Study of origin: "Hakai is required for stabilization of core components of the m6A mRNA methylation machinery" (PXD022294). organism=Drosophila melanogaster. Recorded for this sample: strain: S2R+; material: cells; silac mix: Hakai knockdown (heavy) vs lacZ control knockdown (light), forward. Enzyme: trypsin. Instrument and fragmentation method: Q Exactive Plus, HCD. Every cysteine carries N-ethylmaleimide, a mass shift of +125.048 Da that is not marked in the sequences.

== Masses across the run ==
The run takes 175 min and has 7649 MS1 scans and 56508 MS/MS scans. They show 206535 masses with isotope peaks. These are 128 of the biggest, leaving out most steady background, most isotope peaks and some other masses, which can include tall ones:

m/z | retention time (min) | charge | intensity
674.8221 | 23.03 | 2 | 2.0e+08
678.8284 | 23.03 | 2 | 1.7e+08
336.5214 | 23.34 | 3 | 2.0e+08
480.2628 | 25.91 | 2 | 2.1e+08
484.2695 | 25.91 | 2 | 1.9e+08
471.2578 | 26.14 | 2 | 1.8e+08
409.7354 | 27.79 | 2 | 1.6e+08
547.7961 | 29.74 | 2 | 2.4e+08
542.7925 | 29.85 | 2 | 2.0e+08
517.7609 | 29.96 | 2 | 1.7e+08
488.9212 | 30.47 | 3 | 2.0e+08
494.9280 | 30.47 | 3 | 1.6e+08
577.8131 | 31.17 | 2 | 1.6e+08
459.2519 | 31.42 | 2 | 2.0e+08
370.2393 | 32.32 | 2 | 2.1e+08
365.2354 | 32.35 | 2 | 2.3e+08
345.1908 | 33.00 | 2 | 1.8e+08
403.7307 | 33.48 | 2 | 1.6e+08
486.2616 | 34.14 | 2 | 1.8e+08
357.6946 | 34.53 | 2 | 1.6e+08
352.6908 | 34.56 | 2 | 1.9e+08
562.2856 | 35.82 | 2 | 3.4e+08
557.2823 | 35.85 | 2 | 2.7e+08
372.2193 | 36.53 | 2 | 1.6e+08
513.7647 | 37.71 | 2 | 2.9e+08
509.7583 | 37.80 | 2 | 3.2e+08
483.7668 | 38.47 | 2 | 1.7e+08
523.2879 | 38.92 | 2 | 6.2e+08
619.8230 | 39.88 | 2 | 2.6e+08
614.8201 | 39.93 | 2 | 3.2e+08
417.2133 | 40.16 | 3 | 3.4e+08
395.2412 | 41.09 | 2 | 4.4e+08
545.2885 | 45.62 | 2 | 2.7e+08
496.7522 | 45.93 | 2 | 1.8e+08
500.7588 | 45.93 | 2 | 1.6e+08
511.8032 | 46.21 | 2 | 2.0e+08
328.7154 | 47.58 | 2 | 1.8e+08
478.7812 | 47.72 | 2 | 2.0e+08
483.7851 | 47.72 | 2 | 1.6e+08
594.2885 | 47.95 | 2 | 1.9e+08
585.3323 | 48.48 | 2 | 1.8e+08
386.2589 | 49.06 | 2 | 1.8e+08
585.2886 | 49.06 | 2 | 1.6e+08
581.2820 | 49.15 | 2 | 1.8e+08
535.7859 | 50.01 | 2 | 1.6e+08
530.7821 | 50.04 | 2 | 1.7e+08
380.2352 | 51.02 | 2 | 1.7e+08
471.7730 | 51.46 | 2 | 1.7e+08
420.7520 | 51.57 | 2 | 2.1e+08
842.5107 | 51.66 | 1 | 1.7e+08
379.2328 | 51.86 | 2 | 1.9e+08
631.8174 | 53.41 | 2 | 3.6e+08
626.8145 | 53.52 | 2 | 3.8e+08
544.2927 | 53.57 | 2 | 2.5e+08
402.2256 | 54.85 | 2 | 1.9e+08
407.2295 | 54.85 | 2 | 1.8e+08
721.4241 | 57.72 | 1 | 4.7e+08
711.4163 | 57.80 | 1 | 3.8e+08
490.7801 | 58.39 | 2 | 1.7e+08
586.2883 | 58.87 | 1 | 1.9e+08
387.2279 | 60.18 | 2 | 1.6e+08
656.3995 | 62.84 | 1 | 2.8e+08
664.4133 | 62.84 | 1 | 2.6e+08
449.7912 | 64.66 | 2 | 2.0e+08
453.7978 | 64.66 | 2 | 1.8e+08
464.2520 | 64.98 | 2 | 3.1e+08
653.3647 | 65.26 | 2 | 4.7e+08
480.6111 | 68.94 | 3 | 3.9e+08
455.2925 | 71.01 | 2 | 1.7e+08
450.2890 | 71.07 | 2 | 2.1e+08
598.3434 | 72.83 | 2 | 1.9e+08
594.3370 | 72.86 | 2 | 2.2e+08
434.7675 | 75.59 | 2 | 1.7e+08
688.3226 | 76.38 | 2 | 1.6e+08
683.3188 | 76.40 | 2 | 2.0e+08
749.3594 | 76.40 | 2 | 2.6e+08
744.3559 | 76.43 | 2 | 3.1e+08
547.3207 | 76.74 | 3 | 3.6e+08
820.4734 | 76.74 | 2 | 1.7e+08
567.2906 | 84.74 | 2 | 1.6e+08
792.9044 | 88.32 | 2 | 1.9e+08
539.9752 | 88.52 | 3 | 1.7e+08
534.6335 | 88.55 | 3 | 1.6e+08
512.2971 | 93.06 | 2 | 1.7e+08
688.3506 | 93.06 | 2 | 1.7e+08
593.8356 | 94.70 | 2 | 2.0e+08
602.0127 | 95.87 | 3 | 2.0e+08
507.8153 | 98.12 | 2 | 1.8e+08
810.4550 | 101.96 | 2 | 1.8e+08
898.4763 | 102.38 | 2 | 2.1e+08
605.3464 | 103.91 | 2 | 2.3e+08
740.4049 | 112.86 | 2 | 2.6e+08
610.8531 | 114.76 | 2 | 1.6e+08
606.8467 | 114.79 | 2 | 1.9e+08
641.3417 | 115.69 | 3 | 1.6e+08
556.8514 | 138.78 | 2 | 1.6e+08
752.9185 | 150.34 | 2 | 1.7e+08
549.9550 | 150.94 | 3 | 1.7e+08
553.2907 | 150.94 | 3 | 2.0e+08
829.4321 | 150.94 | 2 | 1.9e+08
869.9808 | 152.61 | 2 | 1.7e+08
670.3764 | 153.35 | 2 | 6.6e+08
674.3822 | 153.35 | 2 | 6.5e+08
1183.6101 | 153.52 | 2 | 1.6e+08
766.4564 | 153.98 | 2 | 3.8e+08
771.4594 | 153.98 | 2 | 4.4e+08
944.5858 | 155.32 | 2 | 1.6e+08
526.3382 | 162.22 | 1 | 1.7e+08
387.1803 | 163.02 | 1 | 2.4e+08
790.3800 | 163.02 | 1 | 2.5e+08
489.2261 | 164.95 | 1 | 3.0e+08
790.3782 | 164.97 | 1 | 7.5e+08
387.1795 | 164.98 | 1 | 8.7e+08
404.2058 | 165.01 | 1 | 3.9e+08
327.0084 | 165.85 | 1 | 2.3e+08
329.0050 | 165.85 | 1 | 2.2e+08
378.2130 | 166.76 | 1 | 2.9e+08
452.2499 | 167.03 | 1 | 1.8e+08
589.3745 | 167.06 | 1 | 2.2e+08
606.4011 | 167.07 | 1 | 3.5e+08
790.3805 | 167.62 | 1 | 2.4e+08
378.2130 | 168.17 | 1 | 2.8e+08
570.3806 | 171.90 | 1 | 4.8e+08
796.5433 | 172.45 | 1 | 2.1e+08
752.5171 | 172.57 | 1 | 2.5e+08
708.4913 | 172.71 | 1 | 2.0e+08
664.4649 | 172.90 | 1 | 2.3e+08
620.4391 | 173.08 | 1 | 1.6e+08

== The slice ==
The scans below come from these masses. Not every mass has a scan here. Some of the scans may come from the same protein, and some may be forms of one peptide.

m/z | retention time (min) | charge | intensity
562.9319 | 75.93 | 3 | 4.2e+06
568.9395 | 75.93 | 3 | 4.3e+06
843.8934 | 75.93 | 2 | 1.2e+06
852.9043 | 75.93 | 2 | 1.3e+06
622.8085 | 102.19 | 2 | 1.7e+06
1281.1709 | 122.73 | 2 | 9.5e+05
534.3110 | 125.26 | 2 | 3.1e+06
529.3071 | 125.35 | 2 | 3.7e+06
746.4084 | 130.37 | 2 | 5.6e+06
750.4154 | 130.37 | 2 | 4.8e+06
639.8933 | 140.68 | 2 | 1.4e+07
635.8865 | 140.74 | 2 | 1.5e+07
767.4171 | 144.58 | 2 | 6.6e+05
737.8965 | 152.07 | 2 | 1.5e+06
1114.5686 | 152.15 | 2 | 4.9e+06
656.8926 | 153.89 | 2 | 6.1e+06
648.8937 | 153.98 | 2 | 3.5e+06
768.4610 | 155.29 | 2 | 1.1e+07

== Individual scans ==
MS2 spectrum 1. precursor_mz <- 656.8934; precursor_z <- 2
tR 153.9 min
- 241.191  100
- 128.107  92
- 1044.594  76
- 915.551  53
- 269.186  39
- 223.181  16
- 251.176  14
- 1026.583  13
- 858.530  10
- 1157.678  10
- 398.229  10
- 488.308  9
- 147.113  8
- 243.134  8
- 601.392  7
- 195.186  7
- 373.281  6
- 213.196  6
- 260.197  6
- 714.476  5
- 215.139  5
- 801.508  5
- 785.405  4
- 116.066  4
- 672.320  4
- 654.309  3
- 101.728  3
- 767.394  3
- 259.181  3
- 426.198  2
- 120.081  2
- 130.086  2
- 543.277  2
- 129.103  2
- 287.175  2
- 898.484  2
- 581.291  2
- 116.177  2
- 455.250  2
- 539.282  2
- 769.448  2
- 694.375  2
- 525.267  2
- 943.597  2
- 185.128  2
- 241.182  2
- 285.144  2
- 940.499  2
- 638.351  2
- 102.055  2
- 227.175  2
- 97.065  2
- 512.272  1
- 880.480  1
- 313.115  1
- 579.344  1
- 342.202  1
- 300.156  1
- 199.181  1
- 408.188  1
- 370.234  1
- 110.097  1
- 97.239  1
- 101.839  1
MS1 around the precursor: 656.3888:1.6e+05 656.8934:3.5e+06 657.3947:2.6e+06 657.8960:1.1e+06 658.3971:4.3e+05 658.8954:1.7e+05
Peaks accounted for: 147.113 is y1, 260.197 is y2, 373.281 is y3, 488.308 is y4, 601.392 is y5, 714.476 is y6, 801.508 is y7, 858.530 is y8, 915.551 is y9, 1044.594 is y10, 1157.678 is y11, 579.344 is y11^2+, 269.186 is b2, 398.229 is b3, 455.250 is b4, 512.272 is b5, 940.499 is b9, 129.103 is y1-H2O, 130.086 is y1-NH3, 1026.583 is y10-H2O, 251.176 is b2-H2O, 581.291 is b6-H2O, 694.375 is b7-H2O, 128.107 is a1, 241.191 is a2, 370.234 is a3, 199.181 is int LL-CO, 215.139 is int LE-CO, 227.175 is int LL, 243.134 is int LE, 300.156 is int LEG, 342.202 is int LLD, 102.055 is immonium E
Plausible peptides:
1. [Acetyl]-LLEGGSLLDIIK, 80%
From: non-specific serine/threonine protein kinase (fray, A0A126GUV7), if the peptide is right

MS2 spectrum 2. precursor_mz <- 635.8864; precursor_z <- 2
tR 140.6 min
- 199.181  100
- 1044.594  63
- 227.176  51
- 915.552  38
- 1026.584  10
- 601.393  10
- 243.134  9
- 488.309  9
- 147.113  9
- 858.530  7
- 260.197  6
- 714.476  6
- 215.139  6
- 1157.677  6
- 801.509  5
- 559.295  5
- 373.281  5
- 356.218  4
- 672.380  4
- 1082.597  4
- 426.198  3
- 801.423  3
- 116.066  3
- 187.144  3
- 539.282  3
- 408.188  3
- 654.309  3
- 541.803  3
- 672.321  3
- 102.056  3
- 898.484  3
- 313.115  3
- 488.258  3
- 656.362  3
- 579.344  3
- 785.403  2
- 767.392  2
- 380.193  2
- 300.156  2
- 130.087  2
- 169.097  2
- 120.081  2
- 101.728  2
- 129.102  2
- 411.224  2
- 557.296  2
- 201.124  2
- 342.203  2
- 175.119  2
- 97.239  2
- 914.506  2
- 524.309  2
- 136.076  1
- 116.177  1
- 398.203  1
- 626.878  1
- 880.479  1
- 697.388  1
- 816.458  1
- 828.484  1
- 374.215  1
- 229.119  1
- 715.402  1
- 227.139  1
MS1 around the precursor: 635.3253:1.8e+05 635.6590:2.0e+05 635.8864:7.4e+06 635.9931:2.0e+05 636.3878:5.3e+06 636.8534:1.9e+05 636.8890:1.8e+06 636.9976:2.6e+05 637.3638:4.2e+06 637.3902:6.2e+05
Peaks accounted for: 147.113 is y1, 260.197 is y2, 373.281 is y3, 488.309 is y4, 601.393 is y5, 714.476 is y6, 801.509 is y7, 858.530 is y8, 915.552 is y9, 1044.594 is y10, 1157.677 is y11, 579.344 is y11^2+, 227.176 is b2, 356.218 is b3, 557.296 is b6, 898.484 is b9, 129.102 is y1-H2O, 130.087 is y1-NH3, 1026.584 is y10-H2O, 539.282 is b6-H2O, 880.479 is b9-H2O, 199.181 is a2, 626.878 is p-H2O^2+, 201.124 is int SL, 215.139 is int LE-CO, 229.119 is int LD, 243.134 is int LE, 300.156 is int LEG, 342.203 is int LLD, 102.056 is immonium E
Plausible peptides:
1. LLEGGSLLDIIK, 99%
From: non-specific serine/threonine protein kinase (fray, A0A126GUV7)

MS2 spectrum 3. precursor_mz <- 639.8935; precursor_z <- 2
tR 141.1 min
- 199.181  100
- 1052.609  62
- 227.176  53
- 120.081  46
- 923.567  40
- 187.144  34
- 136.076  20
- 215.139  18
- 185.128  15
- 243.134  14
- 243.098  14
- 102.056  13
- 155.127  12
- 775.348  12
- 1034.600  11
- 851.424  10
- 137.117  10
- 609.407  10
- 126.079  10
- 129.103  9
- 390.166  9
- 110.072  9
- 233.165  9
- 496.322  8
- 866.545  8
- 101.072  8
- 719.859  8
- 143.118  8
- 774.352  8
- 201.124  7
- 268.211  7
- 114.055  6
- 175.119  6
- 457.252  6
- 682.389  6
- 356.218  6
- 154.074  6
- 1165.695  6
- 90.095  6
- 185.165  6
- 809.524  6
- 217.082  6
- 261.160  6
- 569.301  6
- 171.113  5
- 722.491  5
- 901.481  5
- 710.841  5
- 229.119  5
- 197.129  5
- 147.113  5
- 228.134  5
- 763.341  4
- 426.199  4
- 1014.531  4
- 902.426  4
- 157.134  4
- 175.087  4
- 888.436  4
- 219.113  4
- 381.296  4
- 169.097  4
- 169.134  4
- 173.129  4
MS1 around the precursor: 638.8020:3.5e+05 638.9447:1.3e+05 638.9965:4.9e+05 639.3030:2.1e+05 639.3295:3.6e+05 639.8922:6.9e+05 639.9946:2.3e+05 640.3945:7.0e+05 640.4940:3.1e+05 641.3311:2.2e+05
Against scan 2, this peptide measures about 8.01 Da heavier. Recurring here: scan 2's b2 and b3. Moved by the same mass: scan 2's y1 to 155.127, y2 to 268.211, y3 to 381.296, y4 to 496.322, y5 to 609.407.
Peaks accounted for: 155.127 is y1, 268.211 is y2, 381.296 is y3, 496.322 is y4, 609.407 is y5, 722.491 is y6, 809.524 is y7, 866.545 is y8, 923.567 is y9, 1052.609 is y10, 1165.695 is y11, 227.176 is b2, 356.218 is b3, 137.117 is y1-H2O, 1034.600 is y10-H2O, 199.181 is a2, 173.129 is int SL-CO, 201.124 is int SL, 215.139 is int LE-CO, 229.119 is int LD, 243.134 is int LE, 102.056 is immonium E
Plausible peptides:
1. LLEGGSLLDIIK[Label:13C(6)15N(2)], 99%
From: non-specific serine/threonine protein kinase (fray, A0A126GUV7)

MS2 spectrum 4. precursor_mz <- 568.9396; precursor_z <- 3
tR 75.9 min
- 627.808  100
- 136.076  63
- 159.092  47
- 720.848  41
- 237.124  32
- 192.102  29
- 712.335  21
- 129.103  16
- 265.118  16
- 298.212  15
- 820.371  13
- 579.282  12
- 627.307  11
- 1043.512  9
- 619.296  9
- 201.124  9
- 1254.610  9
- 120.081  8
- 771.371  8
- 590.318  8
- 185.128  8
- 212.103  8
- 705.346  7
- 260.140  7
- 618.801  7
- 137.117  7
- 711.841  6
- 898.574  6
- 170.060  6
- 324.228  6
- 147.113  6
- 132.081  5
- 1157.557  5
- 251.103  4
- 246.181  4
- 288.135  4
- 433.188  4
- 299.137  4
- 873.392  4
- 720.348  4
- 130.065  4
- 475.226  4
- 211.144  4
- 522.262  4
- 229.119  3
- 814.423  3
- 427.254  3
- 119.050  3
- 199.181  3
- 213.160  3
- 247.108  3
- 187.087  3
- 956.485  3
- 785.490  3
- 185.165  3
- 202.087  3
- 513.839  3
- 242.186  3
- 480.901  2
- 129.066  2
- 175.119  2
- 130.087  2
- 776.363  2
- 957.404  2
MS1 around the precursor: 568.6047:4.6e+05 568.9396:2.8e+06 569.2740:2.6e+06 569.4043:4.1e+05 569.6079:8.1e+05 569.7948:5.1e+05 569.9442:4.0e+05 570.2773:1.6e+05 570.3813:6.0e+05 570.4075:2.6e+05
Peaks accounted for: 185.128 is y1, 298.212 is y2, 427.254 is y3, 590.318 is y4, 705.346 is y5, 820.371 is y6, 956.485 is y7, 1043.512 is y8, 522.262 is y8^2+, 1157.557 is y9, 579.282 is y9^2+, 1254.610 is y10, 627.808 is y10^2+, 720.848 is y11^2+, 480.901 is y11^3+, 771.371 is y12^2+, 265.118 is b2, 618.801 is y10-H2O^2+, 619.296 is y10-NH3^2+, 711.841 is y11-H2O^2+, 712.335 is y11-NH3^2+, 247.108 is b2-H2O, 433.188 is b3-H2O, 237.124 is a2, 212.103 is int PN, 260.140 is int TW-CO, 288.135 is int TW, 299.137 is int PNS, 136.076 is immonium Y, 159.092 is immonium W
Plausible peptides:
1. YTWPNSK[Label:13C(6)15N(2)]DDYELR[Label:13C(6)15N(4)], 99%
From: non-specific serine/threonine protein kinase (fray, A0A126GUV7)

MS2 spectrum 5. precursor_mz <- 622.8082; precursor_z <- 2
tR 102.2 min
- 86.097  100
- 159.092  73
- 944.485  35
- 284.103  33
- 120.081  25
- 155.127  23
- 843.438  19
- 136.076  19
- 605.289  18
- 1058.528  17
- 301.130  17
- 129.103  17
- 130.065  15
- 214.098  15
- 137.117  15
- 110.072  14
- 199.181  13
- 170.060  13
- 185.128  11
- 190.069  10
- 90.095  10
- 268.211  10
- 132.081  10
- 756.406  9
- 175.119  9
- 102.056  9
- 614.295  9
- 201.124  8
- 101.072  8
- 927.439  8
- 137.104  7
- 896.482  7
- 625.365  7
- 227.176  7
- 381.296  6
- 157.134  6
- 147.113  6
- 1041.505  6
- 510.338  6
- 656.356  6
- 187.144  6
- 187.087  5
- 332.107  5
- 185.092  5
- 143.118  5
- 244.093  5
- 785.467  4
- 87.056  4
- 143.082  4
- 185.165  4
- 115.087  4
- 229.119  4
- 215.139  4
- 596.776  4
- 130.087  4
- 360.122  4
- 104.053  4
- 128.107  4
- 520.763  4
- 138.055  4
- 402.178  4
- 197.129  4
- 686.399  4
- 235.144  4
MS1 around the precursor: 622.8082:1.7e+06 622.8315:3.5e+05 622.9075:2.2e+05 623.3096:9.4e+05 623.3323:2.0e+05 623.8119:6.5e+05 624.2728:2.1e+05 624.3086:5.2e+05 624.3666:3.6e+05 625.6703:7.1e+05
Peaks accounted for: 155.127 is y1, 268.211 is y2, 381.296 is y3, 510.338 is y4, 625.365 is y5, 756.406 is y6, 843.438 is y7, 944.485 is y8, 1058.528 is y9, 301.130 is b2, 402.178 is b3, 137.117 is y1-H2O, 1041.505 is y9-NH3, 520.763 is y9-H2O^2+, 284.103 is b2-NH3, 614.295 is p-NH3^2+, 199.181 is int LL-CO, 227.176 is int LL, 86.097 is immonium L/I, 87.056 is immonium N, 102.056 is immonium E, 104.053 is immonium M, 159.092 is immonium W
Plausible peptides:
1. WNTSMDELLK[Label:13C(6)15N(2)], 99%
From: non-specific serine/threonine protein kinase (fray, A0A126GUV7)

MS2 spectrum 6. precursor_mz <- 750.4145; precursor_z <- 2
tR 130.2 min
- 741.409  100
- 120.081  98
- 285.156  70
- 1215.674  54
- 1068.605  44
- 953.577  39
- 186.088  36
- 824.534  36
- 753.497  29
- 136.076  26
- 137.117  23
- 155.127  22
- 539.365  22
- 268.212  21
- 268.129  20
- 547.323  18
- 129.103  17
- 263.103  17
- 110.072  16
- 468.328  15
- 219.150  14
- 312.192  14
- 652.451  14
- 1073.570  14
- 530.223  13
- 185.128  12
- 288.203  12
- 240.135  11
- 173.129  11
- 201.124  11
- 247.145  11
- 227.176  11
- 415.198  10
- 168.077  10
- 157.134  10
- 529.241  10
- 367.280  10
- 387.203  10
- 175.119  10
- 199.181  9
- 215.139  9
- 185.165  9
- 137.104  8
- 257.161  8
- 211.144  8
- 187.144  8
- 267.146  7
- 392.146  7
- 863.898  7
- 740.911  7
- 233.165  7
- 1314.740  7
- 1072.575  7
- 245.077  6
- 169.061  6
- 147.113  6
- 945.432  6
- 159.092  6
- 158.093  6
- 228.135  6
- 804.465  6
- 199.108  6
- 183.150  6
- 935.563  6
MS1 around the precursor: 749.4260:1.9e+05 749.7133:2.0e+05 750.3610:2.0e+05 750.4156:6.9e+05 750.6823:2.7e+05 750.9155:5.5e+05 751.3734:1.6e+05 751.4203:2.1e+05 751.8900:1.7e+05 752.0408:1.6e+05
Peaks accounted for: 155.127 is y1, 268.212 is y2, 367.280 is y3, 468.328 is y4, 539.365 is y5, 652.451 is y6, 753.497 is y7, 824.534 is y8, 953.577 is y9, 1068.605 is y10, 1215.674 is y11, 1314.740 is y12, 186.088 is b2, 285.156 is b3, 137.117 is y1-H2O, 935.563 is y9-H2O, 168.077 is b2-H2O, 169.061 is b2-NH3, 267.146 is b3-H2O, 268.129 is b3-NH3, 415.198 is b4-NH3, 529.241 is b5-H2O, 530.223 is b5-NH3, 158.093 is a2, 257.161 is a3, 741.409 is p-H2O^2+, 157.134 is int IA-CO, 173.129 is int TV-CO, 185.128 is int IA, 187.144 is int TI-CO, 201.124 is int TV, 215.139 is int TI, 219.150 is int VF-CO, 245.077 is int DE, 247.145 is int VF, 263.103 is int FD, 392.146 is int FDE, 120.081 is immonium F
Plausible peptides:
1. QGVFDEATIATVLK[Label:13C(6)15N(2)], 99%
From: non-specific serine/threonine protein kinase (fray, A0A126GUV7)

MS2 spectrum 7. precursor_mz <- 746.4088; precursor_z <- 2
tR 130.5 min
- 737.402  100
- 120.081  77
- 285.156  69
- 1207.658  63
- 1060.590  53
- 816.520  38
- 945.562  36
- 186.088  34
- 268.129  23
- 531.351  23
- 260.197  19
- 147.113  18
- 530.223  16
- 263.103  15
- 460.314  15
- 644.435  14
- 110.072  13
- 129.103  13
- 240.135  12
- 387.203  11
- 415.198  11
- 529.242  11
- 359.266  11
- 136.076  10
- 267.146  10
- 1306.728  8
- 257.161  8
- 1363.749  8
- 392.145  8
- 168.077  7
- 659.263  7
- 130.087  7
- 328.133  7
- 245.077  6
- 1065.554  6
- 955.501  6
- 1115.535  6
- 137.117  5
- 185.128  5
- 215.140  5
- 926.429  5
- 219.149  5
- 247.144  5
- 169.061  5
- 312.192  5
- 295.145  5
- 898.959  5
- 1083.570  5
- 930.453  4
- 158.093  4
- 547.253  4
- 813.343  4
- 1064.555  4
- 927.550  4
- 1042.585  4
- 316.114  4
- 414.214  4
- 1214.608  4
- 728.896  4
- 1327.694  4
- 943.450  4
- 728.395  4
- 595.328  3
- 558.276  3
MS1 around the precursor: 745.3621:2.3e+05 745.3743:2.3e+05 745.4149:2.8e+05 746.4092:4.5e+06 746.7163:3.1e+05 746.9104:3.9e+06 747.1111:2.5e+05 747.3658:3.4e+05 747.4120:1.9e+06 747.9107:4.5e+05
Relative to scan 6, this peptide measures about 8.01 Da lighter. Recurring here: that scan's b2 and b3. Moved by the same mass: scan 6's y1 to 147.113, y2 to 260.197, y3 to 359.266, y4 to 460.314, y5 to 531.351.
Peaks accounted for: 147.113 is y1, 260.197 is y2, 359.266 is y3, 460.314 is y4, 531.351 is y5, 644.435 is y6, 816.520 is y8, 945.562 is y9, 1060.590 is y10, 1207.658 is y11, 1306.728 is y12, 1363.749 is y13, 186.088 is b2, 285.156 is b3, 547.253 is b5, 129.103 is y1-H2O, 130.087 is y1-NH3, 927.550 is y9-H2O, 1042.585 is y10-H2O, 595.328 is y11-H2O^2+, 168.077 is b2-H2O, 169.061 is b2-NH3, 267.146 is b3-H2O, 268.129 is b3-NH3, 414.214 is b4-H2O, 415.198 is b4-NH3, 529.242 is b5-H2O, 530.223 is b5-NH3, 659.263 is b6-NH3, 943.450 is b9-H2O, 1115.535 is b11-H2O, 1214.608 is b12-H2O, 1327.694 is b13-H2O, 158.093 is a2, 257.161 is a3, 737.402 is p-H2O^2+, 185.128 is int IA, 215.140 is int TI, 219.149 is int VF-CO, 245.077 is int DE, 247.144 is int VF, 263.103 is int FD, 316.114 is int DEA, 392.145 is int FDE, 120.081 is immonium F
Plausible peptides:
1. QGVFDEATIATVLK, 99%
From: non-specific serine/threonine protein kinase (fray, A0A126GUV7)

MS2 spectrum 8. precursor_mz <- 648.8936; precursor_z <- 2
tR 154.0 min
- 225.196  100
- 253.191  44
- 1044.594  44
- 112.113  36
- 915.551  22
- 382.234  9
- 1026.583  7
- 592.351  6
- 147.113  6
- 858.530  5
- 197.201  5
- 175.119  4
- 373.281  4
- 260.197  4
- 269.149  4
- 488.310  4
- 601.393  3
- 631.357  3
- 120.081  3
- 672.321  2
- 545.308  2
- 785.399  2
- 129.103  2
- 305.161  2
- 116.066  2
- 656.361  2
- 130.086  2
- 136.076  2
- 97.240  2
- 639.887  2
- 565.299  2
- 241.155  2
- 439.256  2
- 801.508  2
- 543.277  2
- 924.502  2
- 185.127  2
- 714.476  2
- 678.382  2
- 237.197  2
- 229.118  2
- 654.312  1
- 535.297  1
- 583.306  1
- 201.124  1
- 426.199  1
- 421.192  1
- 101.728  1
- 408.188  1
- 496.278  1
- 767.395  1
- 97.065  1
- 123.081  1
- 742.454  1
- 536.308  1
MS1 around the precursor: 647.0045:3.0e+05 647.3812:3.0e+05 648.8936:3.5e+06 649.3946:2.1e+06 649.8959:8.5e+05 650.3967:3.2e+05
Compared with scan 2, the neutral mass is about 26.01 Da heavier. The peaks in common include scan 2's y3, y4, y5, y6, y7, y8, y9 and y10. Shifted by that mass: scan 2's b2 to 253.191, b3 to 382.234, b6 to 583.306, b9 to 924.502.
Peaks accounted for: 147.113 is y1, 260.197 is y2, 373.281 is y3, 488.310 is y4, 601.393 is y5, 714.476 is y6, 801.508 is y7, 858.530 is y8, 915.551 is y9, 1044.594 is y10, 253.191 is b2, 382.234 is b3, 439.256 is b4, 496.278 is b5, 583.306 is b6, 924.502 is b9, 129.103 is y1-H2O, 130.086 is y1-NH3, 1026.583 is y10-H2O, 565.299 is b6-H2O, 678.382 is b7-H2O, 112.113 is a1, 225.196 is a2, 639.887 is p-H2O^2+, 201.124 is int SL, 229.118 is int LD
Plausible peptides:
1. [Delta:H(2)C(2)]-LLEGGSLLDIIK, 65%
From: non-specific serine/threonine protein kinase (fray, A0A126GUV7), if the peptide is right

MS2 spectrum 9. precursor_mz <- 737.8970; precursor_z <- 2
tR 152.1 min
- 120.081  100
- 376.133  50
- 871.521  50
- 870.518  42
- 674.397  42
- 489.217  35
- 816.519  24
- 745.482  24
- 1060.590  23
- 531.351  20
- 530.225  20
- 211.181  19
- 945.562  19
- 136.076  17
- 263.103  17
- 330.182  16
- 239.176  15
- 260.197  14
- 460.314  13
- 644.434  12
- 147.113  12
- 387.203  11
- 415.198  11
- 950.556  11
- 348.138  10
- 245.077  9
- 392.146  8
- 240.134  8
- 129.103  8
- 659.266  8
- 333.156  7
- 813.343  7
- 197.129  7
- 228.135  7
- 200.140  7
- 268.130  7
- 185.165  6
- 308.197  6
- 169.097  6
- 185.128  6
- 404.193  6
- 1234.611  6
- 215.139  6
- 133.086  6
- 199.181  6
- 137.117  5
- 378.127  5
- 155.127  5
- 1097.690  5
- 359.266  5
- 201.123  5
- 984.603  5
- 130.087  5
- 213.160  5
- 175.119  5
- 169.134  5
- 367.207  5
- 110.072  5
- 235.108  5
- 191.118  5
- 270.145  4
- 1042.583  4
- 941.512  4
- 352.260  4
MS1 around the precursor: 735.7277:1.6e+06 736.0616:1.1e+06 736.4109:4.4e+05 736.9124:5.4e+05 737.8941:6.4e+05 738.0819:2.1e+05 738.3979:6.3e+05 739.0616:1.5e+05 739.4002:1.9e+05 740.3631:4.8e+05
Against scan 7, the neutral mass is about 17.02 Da lighter. The peaks in common include that scan's y2, y3, y4, y5, y6, y8, y9 and y10. Moved by the same mass: that scan's b3 to 268.130, b5 to 530.225.
Peaks accounted for: 147.113 is y1, 260.197 is y2, 359.266 is y3, 460.314 is y4, 531.351 is y5, 644.434 is y6, 745.482 is y7, 816.519 is y8, 945.562 is y9, 1060.590 is y10, 268.130 is b3, 415.198 is b4, 530.225 is b5, 659.266 is b6, 129.103 is y1-H2O, 130.087 is y1-NH3, 1042.583 is y10-H2O, 813.343 is b8-H2O, 240.134 is a3, 387.203 is a4, 392.146 is int FDE, 120.081 is immonium F
Plausible peptides:
1. [Gln->pyro-Glu]-QGVFDEATIATVLK, 99%
From: non-specific serine/threonine protein kinase (fray, A0A126GUV7)

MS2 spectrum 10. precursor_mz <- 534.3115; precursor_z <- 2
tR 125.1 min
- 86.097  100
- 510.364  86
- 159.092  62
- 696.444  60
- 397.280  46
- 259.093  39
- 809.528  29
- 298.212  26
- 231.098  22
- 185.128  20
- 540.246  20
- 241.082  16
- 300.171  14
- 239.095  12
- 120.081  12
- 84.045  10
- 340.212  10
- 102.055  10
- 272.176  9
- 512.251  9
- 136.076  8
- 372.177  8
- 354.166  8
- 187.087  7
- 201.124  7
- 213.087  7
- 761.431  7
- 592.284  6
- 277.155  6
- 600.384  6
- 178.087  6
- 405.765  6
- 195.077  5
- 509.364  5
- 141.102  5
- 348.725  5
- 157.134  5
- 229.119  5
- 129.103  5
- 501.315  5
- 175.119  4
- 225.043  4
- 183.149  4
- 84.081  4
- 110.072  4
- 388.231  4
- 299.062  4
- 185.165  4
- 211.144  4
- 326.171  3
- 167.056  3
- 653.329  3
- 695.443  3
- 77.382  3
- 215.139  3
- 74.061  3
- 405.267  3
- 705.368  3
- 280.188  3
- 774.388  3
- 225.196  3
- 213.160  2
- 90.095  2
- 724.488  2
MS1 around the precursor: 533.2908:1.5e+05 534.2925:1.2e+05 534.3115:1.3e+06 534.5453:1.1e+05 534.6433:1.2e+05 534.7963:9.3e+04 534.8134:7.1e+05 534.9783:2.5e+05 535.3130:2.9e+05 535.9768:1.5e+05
Peaks accounted for: 185.128 is y1, 298.212 is y2, 397.280 is y3, 510.364 is y4, 696.444 is y5, 348.725 is y5^2+, 809.528 is y6, 405.267 is y6^2+, 259.093 is b2, 372.177 is b3, 340.212 is y5-NH3^2+, 241.082 is b2-H2O, 354.166 is b3-H2O, 540.246 is b4-H2O, 653.329 is b5-H2O, 102.055 is a1, 231.098 is a2, 185.165 is int LV-CO, 213.160 is int LV, 272.176 is int LW-CO, 300.171 is int LW, 84.045 is immonium E-H2O, 86.097 is immonium L/I, 159.092 is immonium W
Plausible peptides:
1. EELWLVLR[Label:13C(6)15N(4)], 99%
From: non-specific serine/threonine protein kinase (fray, A0A126GUV7)

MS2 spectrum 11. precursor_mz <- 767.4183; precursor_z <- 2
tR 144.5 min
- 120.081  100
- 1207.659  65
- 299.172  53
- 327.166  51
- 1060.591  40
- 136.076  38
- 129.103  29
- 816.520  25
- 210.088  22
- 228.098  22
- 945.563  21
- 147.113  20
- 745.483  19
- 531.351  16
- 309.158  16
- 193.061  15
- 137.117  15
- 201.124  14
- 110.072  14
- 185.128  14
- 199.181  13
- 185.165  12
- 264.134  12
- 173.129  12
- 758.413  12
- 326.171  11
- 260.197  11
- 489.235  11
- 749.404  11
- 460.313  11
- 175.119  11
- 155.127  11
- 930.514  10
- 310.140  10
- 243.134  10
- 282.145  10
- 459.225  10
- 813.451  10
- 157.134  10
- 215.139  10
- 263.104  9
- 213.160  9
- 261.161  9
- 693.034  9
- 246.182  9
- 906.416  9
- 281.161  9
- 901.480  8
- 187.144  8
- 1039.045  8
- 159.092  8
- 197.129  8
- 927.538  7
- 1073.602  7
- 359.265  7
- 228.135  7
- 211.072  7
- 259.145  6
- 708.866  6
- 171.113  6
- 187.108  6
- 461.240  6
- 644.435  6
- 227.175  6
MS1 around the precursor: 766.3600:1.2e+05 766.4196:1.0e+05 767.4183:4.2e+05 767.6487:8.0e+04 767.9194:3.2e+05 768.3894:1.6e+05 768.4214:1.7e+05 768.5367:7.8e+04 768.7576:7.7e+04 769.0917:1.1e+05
Against scan 7, the neutral mass is about 42.02 Da heavier. Shared peaks include that scan's y3, y4, y5, y6, y8, y9, y10 and y11. Moved by the same mass: scan 7's b3 to 327.166.
Peaks accounted for: 147.113 is y1, 260.197 is y2, 359.265 is y3, 460.313 is y4, 531.351 is y5, 644.435 is y6, 745.483 is y7, 816.520 is y8, 945.563 is y9, 1060.591 is y10, 1207.659 is y11, 228.098 is b2, 327.166 is b3, 129.103 is y1-H2O, 210.088 is b2-H2O, 211.072 is b2-NH3, 309.158 is b3-H2O, 310.140 is b3-NH3, 299.172 is a3, 758.413 is p-H2O^2+, 157.134 is int IA-CO, 173.129 is int TV-CO, 185.128 is int IA, 185.165 is int VL-CO, 187.144 is int TI-CO, 197.129 is int TI-H2O, 201.124 is int TV, 213.160 is int VL, 215.139 is int TI, 263.104 is int FD, 120.081 is immonium F
Plausible peptides:
1. [Acetyl]-QGVFDEATIATVLK, 60%
From: non-specific serine/threonine protein kinase (fray, A0A126GUV7), if the peptide is right

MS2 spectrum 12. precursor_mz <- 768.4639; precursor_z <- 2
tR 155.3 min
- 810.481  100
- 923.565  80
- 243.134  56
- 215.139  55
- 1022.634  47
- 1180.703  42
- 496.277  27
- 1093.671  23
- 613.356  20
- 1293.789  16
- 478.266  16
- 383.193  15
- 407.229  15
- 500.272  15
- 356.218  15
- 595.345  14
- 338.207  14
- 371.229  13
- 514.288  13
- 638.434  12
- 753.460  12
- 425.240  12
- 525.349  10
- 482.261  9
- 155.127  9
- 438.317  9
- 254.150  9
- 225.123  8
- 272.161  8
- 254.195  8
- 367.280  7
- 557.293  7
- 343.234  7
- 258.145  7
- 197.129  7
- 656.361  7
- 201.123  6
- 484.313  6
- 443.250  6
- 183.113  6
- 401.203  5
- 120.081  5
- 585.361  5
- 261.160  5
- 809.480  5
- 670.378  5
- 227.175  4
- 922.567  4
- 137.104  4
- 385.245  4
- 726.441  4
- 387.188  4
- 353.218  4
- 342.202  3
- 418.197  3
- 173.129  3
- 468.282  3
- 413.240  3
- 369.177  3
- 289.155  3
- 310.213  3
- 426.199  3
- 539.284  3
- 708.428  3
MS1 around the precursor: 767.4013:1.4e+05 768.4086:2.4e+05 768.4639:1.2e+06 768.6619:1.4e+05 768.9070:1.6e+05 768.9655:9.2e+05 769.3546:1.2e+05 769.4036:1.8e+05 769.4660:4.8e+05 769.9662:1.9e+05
Compared with scan 2, this peptide measures about 265.15 Da heavier. Recurring here: that scan's b2, b3 and b6. Shifted by that mass: that scan's y2 to 525.349 (y4 here), y3 to 638.434 (y5 here), y4 to 753.460 (y6 here), y9 to 1180.703 (y11 here).
Peaks accounted for: 525.349 is y4, 638.434 is y5, 753.460 is y6, 1180.703 is y11, 227.175 is b2, 356.218 is b3, 413.240 is b4, 557.293 is b6, 670.378 is b7, 338.207 is b3-H2O, 539.284 is b6-H2O, 385.245 is a4
Plausible peptides:
1. LLEGGSLLDIIKHK, 90%
From: non-specific serine/threonine protein kinase (fray, A0A126GUV7)

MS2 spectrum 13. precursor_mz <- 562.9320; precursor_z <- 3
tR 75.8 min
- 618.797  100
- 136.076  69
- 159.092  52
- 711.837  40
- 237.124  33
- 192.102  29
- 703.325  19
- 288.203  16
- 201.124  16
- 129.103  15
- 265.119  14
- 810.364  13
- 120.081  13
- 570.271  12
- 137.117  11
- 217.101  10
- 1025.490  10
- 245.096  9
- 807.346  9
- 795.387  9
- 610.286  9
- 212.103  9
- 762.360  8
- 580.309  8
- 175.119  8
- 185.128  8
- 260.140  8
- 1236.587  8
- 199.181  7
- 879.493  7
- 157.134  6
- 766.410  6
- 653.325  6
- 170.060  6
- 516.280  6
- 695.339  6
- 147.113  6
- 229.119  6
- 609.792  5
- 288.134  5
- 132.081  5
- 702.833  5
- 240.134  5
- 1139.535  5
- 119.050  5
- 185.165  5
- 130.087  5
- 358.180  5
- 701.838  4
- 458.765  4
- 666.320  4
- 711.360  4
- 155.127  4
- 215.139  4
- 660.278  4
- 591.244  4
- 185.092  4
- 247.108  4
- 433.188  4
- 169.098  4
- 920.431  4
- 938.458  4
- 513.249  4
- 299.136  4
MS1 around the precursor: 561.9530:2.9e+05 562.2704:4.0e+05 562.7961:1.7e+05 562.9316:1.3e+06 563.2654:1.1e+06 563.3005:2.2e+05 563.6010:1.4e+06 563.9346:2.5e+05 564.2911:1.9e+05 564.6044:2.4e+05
Compared with scan 4, this peptide measures about 18.02 Da lighter. Shared peaks include that scan's b2. Shifted by that mass, divided by the ion's charge: that scan's y7 to 938.458, y8 to 1025.490, y8^2+ to 513.249, y9 to 1139.535, y9^2+ to 570.271.
Peaks accounted for: 175.119 is y1, 288.203 is y2, 580.309 is y4, 695.339 is y5, 810.364 is y6, 938.458 is y7, 1025.490 is y8, 513.249 is y8^2+, 1139.535 is y9, 570.271 is y9^2+, 1236.587 is y10, 618.797 is y10^2+, 711.837 is y11^2+, 762.360 is y12^2+, 265.119 is b2, 609.792 is y10-H2O^2+, 610.286 is y10-NH3^2+, 702.833 is y11-H2O^2+, 703.325 is y11-NH3^2+, 247.108 is b2-H2O, 433.188 is b3-H2O, 237.124 is a2, 212.103 is int PN, 260.140 is int TW-CO, 288.134 is int TW, 299.136 is int PNS, 136.076 is immonium Y, 159.092 is immonium W
Plausible peptides:
1. YTWPNSKDDYELR, 99%
From: non-specific serine/threonine protein kinase (fray, A0A126GUV7)

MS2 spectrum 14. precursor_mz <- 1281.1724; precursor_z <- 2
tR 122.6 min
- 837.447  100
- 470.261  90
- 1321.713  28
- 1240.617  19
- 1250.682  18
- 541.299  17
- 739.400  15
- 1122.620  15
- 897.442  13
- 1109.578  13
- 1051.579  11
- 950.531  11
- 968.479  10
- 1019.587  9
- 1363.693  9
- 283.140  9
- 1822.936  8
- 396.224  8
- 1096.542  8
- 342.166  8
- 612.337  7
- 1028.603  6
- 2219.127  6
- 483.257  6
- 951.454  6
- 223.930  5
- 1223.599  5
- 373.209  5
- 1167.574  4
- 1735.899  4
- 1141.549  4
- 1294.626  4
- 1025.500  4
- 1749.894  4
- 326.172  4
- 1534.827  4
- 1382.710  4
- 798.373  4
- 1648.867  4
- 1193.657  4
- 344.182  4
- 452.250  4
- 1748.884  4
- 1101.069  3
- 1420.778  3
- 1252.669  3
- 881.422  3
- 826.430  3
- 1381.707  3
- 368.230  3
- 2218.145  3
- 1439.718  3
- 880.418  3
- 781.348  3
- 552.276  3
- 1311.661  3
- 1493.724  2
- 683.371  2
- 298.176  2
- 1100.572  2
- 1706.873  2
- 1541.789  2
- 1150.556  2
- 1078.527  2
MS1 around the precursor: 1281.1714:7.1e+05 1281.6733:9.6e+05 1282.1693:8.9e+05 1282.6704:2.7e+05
Peaks accounted for: 373.209 is y3, 470.261 is y4, 541.299 is y5, 612.337 is y6, 683.371 is y7, 837.447 is y9, 950.531 is y10, 1051.579 is y11, 1122.620 is y12, 1193.657 is y13, 1250.682 is y14, 1321.713 is y15, 1420.778 is y16, 1534.827 is y17, 1648.867 is y18, 1735.899 is y19, 1822.936 is y20, 2218.145 is y24, 1109.578 is y24^2+, 344.182 is b3, 739.400 is b7, 826.430 is b8, 1141.549 is b11, 1240.617 is b12, 1311.661 is b13, 1439.718 is b15, 452.250 is y4-H2O, 1100.572 is y24-H2O^2+, 1101.069 is y24-NH3^2+, 326.172 is b3-H2O, 1223.599 is b12-NH3, 1294.626 is b13-NH3, 1493.724 is b16-NH3, 1706.873 is b18-H2O, 283.140 is int PAN, 298.176 is int SIP, 396.224 is int IPAN, 483.257 is int PANLS
Plausible peptides:
1. [Acetyl]-TSIPANLSSNNVAGAATLPGAAAPPEK, 99%
From: non-specific serine/threonine protein kinase (fray, A0A126GUV7)

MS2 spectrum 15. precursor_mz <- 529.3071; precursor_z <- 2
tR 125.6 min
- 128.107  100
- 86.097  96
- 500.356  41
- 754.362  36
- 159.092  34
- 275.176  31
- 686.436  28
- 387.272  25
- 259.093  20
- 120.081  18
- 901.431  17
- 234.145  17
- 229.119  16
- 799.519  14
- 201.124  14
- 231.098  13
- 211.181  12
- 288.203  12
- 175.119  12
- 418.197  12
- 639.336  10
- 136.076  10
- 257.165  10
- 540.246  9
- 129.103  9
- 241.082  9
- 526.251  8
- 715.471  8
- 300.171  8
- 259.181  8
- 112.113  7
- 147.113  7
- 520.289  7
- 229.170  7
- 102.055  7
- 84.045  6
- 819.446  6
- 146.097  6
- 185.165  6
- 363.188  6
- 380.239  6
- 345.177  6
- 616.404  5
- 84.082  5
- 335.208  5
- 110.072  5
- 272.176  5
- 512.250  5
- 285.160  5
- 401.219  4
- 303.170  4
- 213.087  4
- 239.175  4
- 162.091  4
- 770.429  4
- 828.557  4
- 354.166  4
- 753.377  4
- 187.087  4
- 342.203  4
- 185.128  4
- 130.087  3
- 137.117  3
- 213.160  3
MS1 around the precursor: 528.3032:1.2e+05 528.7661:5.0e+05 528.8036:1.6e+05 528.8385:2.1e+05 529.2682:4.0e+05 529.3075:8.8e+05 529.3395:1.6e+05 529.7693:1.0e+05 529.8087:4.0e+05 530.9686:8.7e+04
Against scan 10, the neutral mass is about 10.01 Da lighter. Recurring here: that scan's b2. Shifted by that mass: scan 10's y1 to 175.119, y2 to 288.203, y3 to 387.272, y4 to 500.356, y5 to 686.436.
Peaks accounted for: 175.119 is y1, 288.203 is y2, 387.272 is y3, 500.356 is y4, 686.436 is y5, 799.519 is y6, 259.093 is b2, 335.208 is y5-NH3^2+, 241.082 is b2-H2O, 354.166 is b3-H2O, 540.246 is b4-H2O, 102.055 is a1, 231.098 is a2, 84.045 is immonium E-H2O, 86.097 is immonium L/I, 159.092 is immonium W
Plausible peptides:
1. EELWLVLR, 99%
From: non-specific serine/threonine protein kinase (fray, A0A126GUV7)

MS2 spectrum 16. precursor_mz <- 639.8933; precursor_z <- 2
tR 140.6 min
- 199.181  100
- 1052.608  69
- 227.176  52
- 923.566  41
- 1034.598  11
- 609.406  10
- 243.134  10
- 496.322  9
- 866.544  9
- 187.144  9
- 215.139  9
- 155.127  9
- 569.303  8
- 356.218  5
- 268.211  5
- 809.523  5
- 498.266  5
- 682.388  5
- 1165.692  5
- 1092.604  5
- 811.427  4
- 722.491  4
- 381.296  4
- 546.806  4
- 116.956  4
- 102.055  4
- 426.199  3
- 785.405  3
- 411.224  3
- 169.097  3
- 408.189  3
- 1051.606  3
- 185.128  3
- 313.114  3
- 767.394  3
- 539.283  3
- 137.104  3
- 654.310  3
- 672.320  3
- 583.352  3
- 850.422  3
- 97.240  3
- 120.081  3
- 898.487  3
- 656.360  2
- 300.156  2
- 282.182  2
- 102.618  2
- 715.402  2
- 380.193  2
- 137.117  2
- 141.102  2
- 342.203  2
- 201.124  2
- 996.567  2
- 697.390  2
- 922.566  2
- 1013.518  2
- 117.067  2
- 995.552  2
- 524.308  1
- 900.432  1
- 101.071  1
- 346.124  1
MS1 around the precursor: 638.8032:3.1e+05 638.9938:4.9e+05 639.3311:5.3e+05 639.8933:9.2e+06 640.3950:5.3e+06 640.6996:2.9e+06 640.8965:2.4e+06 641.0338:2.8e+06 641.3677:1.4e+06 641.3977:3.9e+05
The same precursor as scan 3 and at about the same time. Recurring here: scan 3's y4, y5, y6, y7, y8, y9, y10 and y11.
Peaks accounted for: 155.127 is y1, 268.211 is y2, 381.296 is y3, 496.322 is y4, 609.406 is y5, 722.491 is y6, 809.523 is y7, 866.544 is y8, 923.566 is y9, 1052.608 is y10, 1165.692 is y11, 583.352 is y11^2+, 227.176 is b2, 356.218 is b3, 898.487 is b9, 137.117 is y1-H2O, 1034.598 is y10-H2O, 539.283 is b6-H2O, 199.181 is a2, 201.124 is int SL, 215.139 is int LE-CO, 243.134 is int LE, 300.156 is int LEG, 342.203 is int LLD, 102.055 is immonium E
Plausible peptides:
1. LLEGGSLLDIIK[Label:13C(6)15N(2)], 99%
From: non-specific serine/threonine protein kinase (fray, A0A126GUV7)

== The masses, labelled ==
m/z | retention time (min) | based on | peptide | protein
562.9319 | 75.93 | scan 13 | YTWPNSKDDYELR | fray
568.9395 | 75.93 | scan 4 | YTWPNSK[Label:13C(6)15N(2)]DDYELR[Label:13C(6)15N(4)] | fray
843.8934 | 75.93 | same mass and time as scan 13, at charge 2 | YTWPNSKDDYELR | fray
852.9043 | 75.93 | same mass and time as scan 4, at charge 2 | YTWPNSK[Label:13C(6)15N(2)]DDYELR[Label:13C(6)15N(4)] | fray
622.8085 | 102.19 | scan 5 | WNTSMDELLK[Label:13C(6)15N(2)] | fray
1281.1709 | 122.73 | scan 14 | [Acetyl]-TSIPANLSSNNVAGAATLPGAAAPPEK | fray
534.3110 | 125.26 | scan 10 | EELWLVLR[Label:13C(6)15N(4)] | fray
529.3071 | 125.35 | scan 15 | EELWLVLR | fray
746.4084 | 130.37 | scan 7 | QGVFDEATIATVLK | fray
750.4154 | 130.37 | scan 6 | QGVFDEATIATVLK[Label:13C(6)15N(2)] | fray
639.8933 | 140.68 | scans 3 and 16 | LLEGGSLLDIIK[Label:13C(6)15N(2)] | fray
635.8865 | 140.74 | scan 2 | LLEGGSLLDIIK | fray
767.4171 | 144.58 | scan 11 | [Acetyl]-QGVFDEATIATVLK (uncertain) | fray, if the peptide is right
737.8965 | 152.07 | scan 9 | [Gln->pyro-Glu]-QGVFDEATIATVLK | fray
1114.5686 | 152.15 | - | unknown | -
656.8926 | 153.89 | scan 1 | [Acetyl]-LLEGGSLLDIIK (uncertain) | fray, if the peptide is right
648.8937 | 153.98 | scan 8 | [Delta:H(2)C(2)]-LLEGGSLLDIIK (uncertain) | fray, if the peptide is right
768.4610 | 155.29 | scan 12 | LLEGGSLLDIIKHK | fray

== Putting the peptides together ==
- Scans 2, 3, 4, 5, 6, 7, 9, 10, 12, 13, 14, 15 and 16: 7 peptides of non-specific serine/threonine protein kinase (fray, A0A126GUV7). These scans cover residues 157-196, 229-238, 262-283 and 291-304 of its 707 residues. Scans 1, 8 and 11 may belong here too.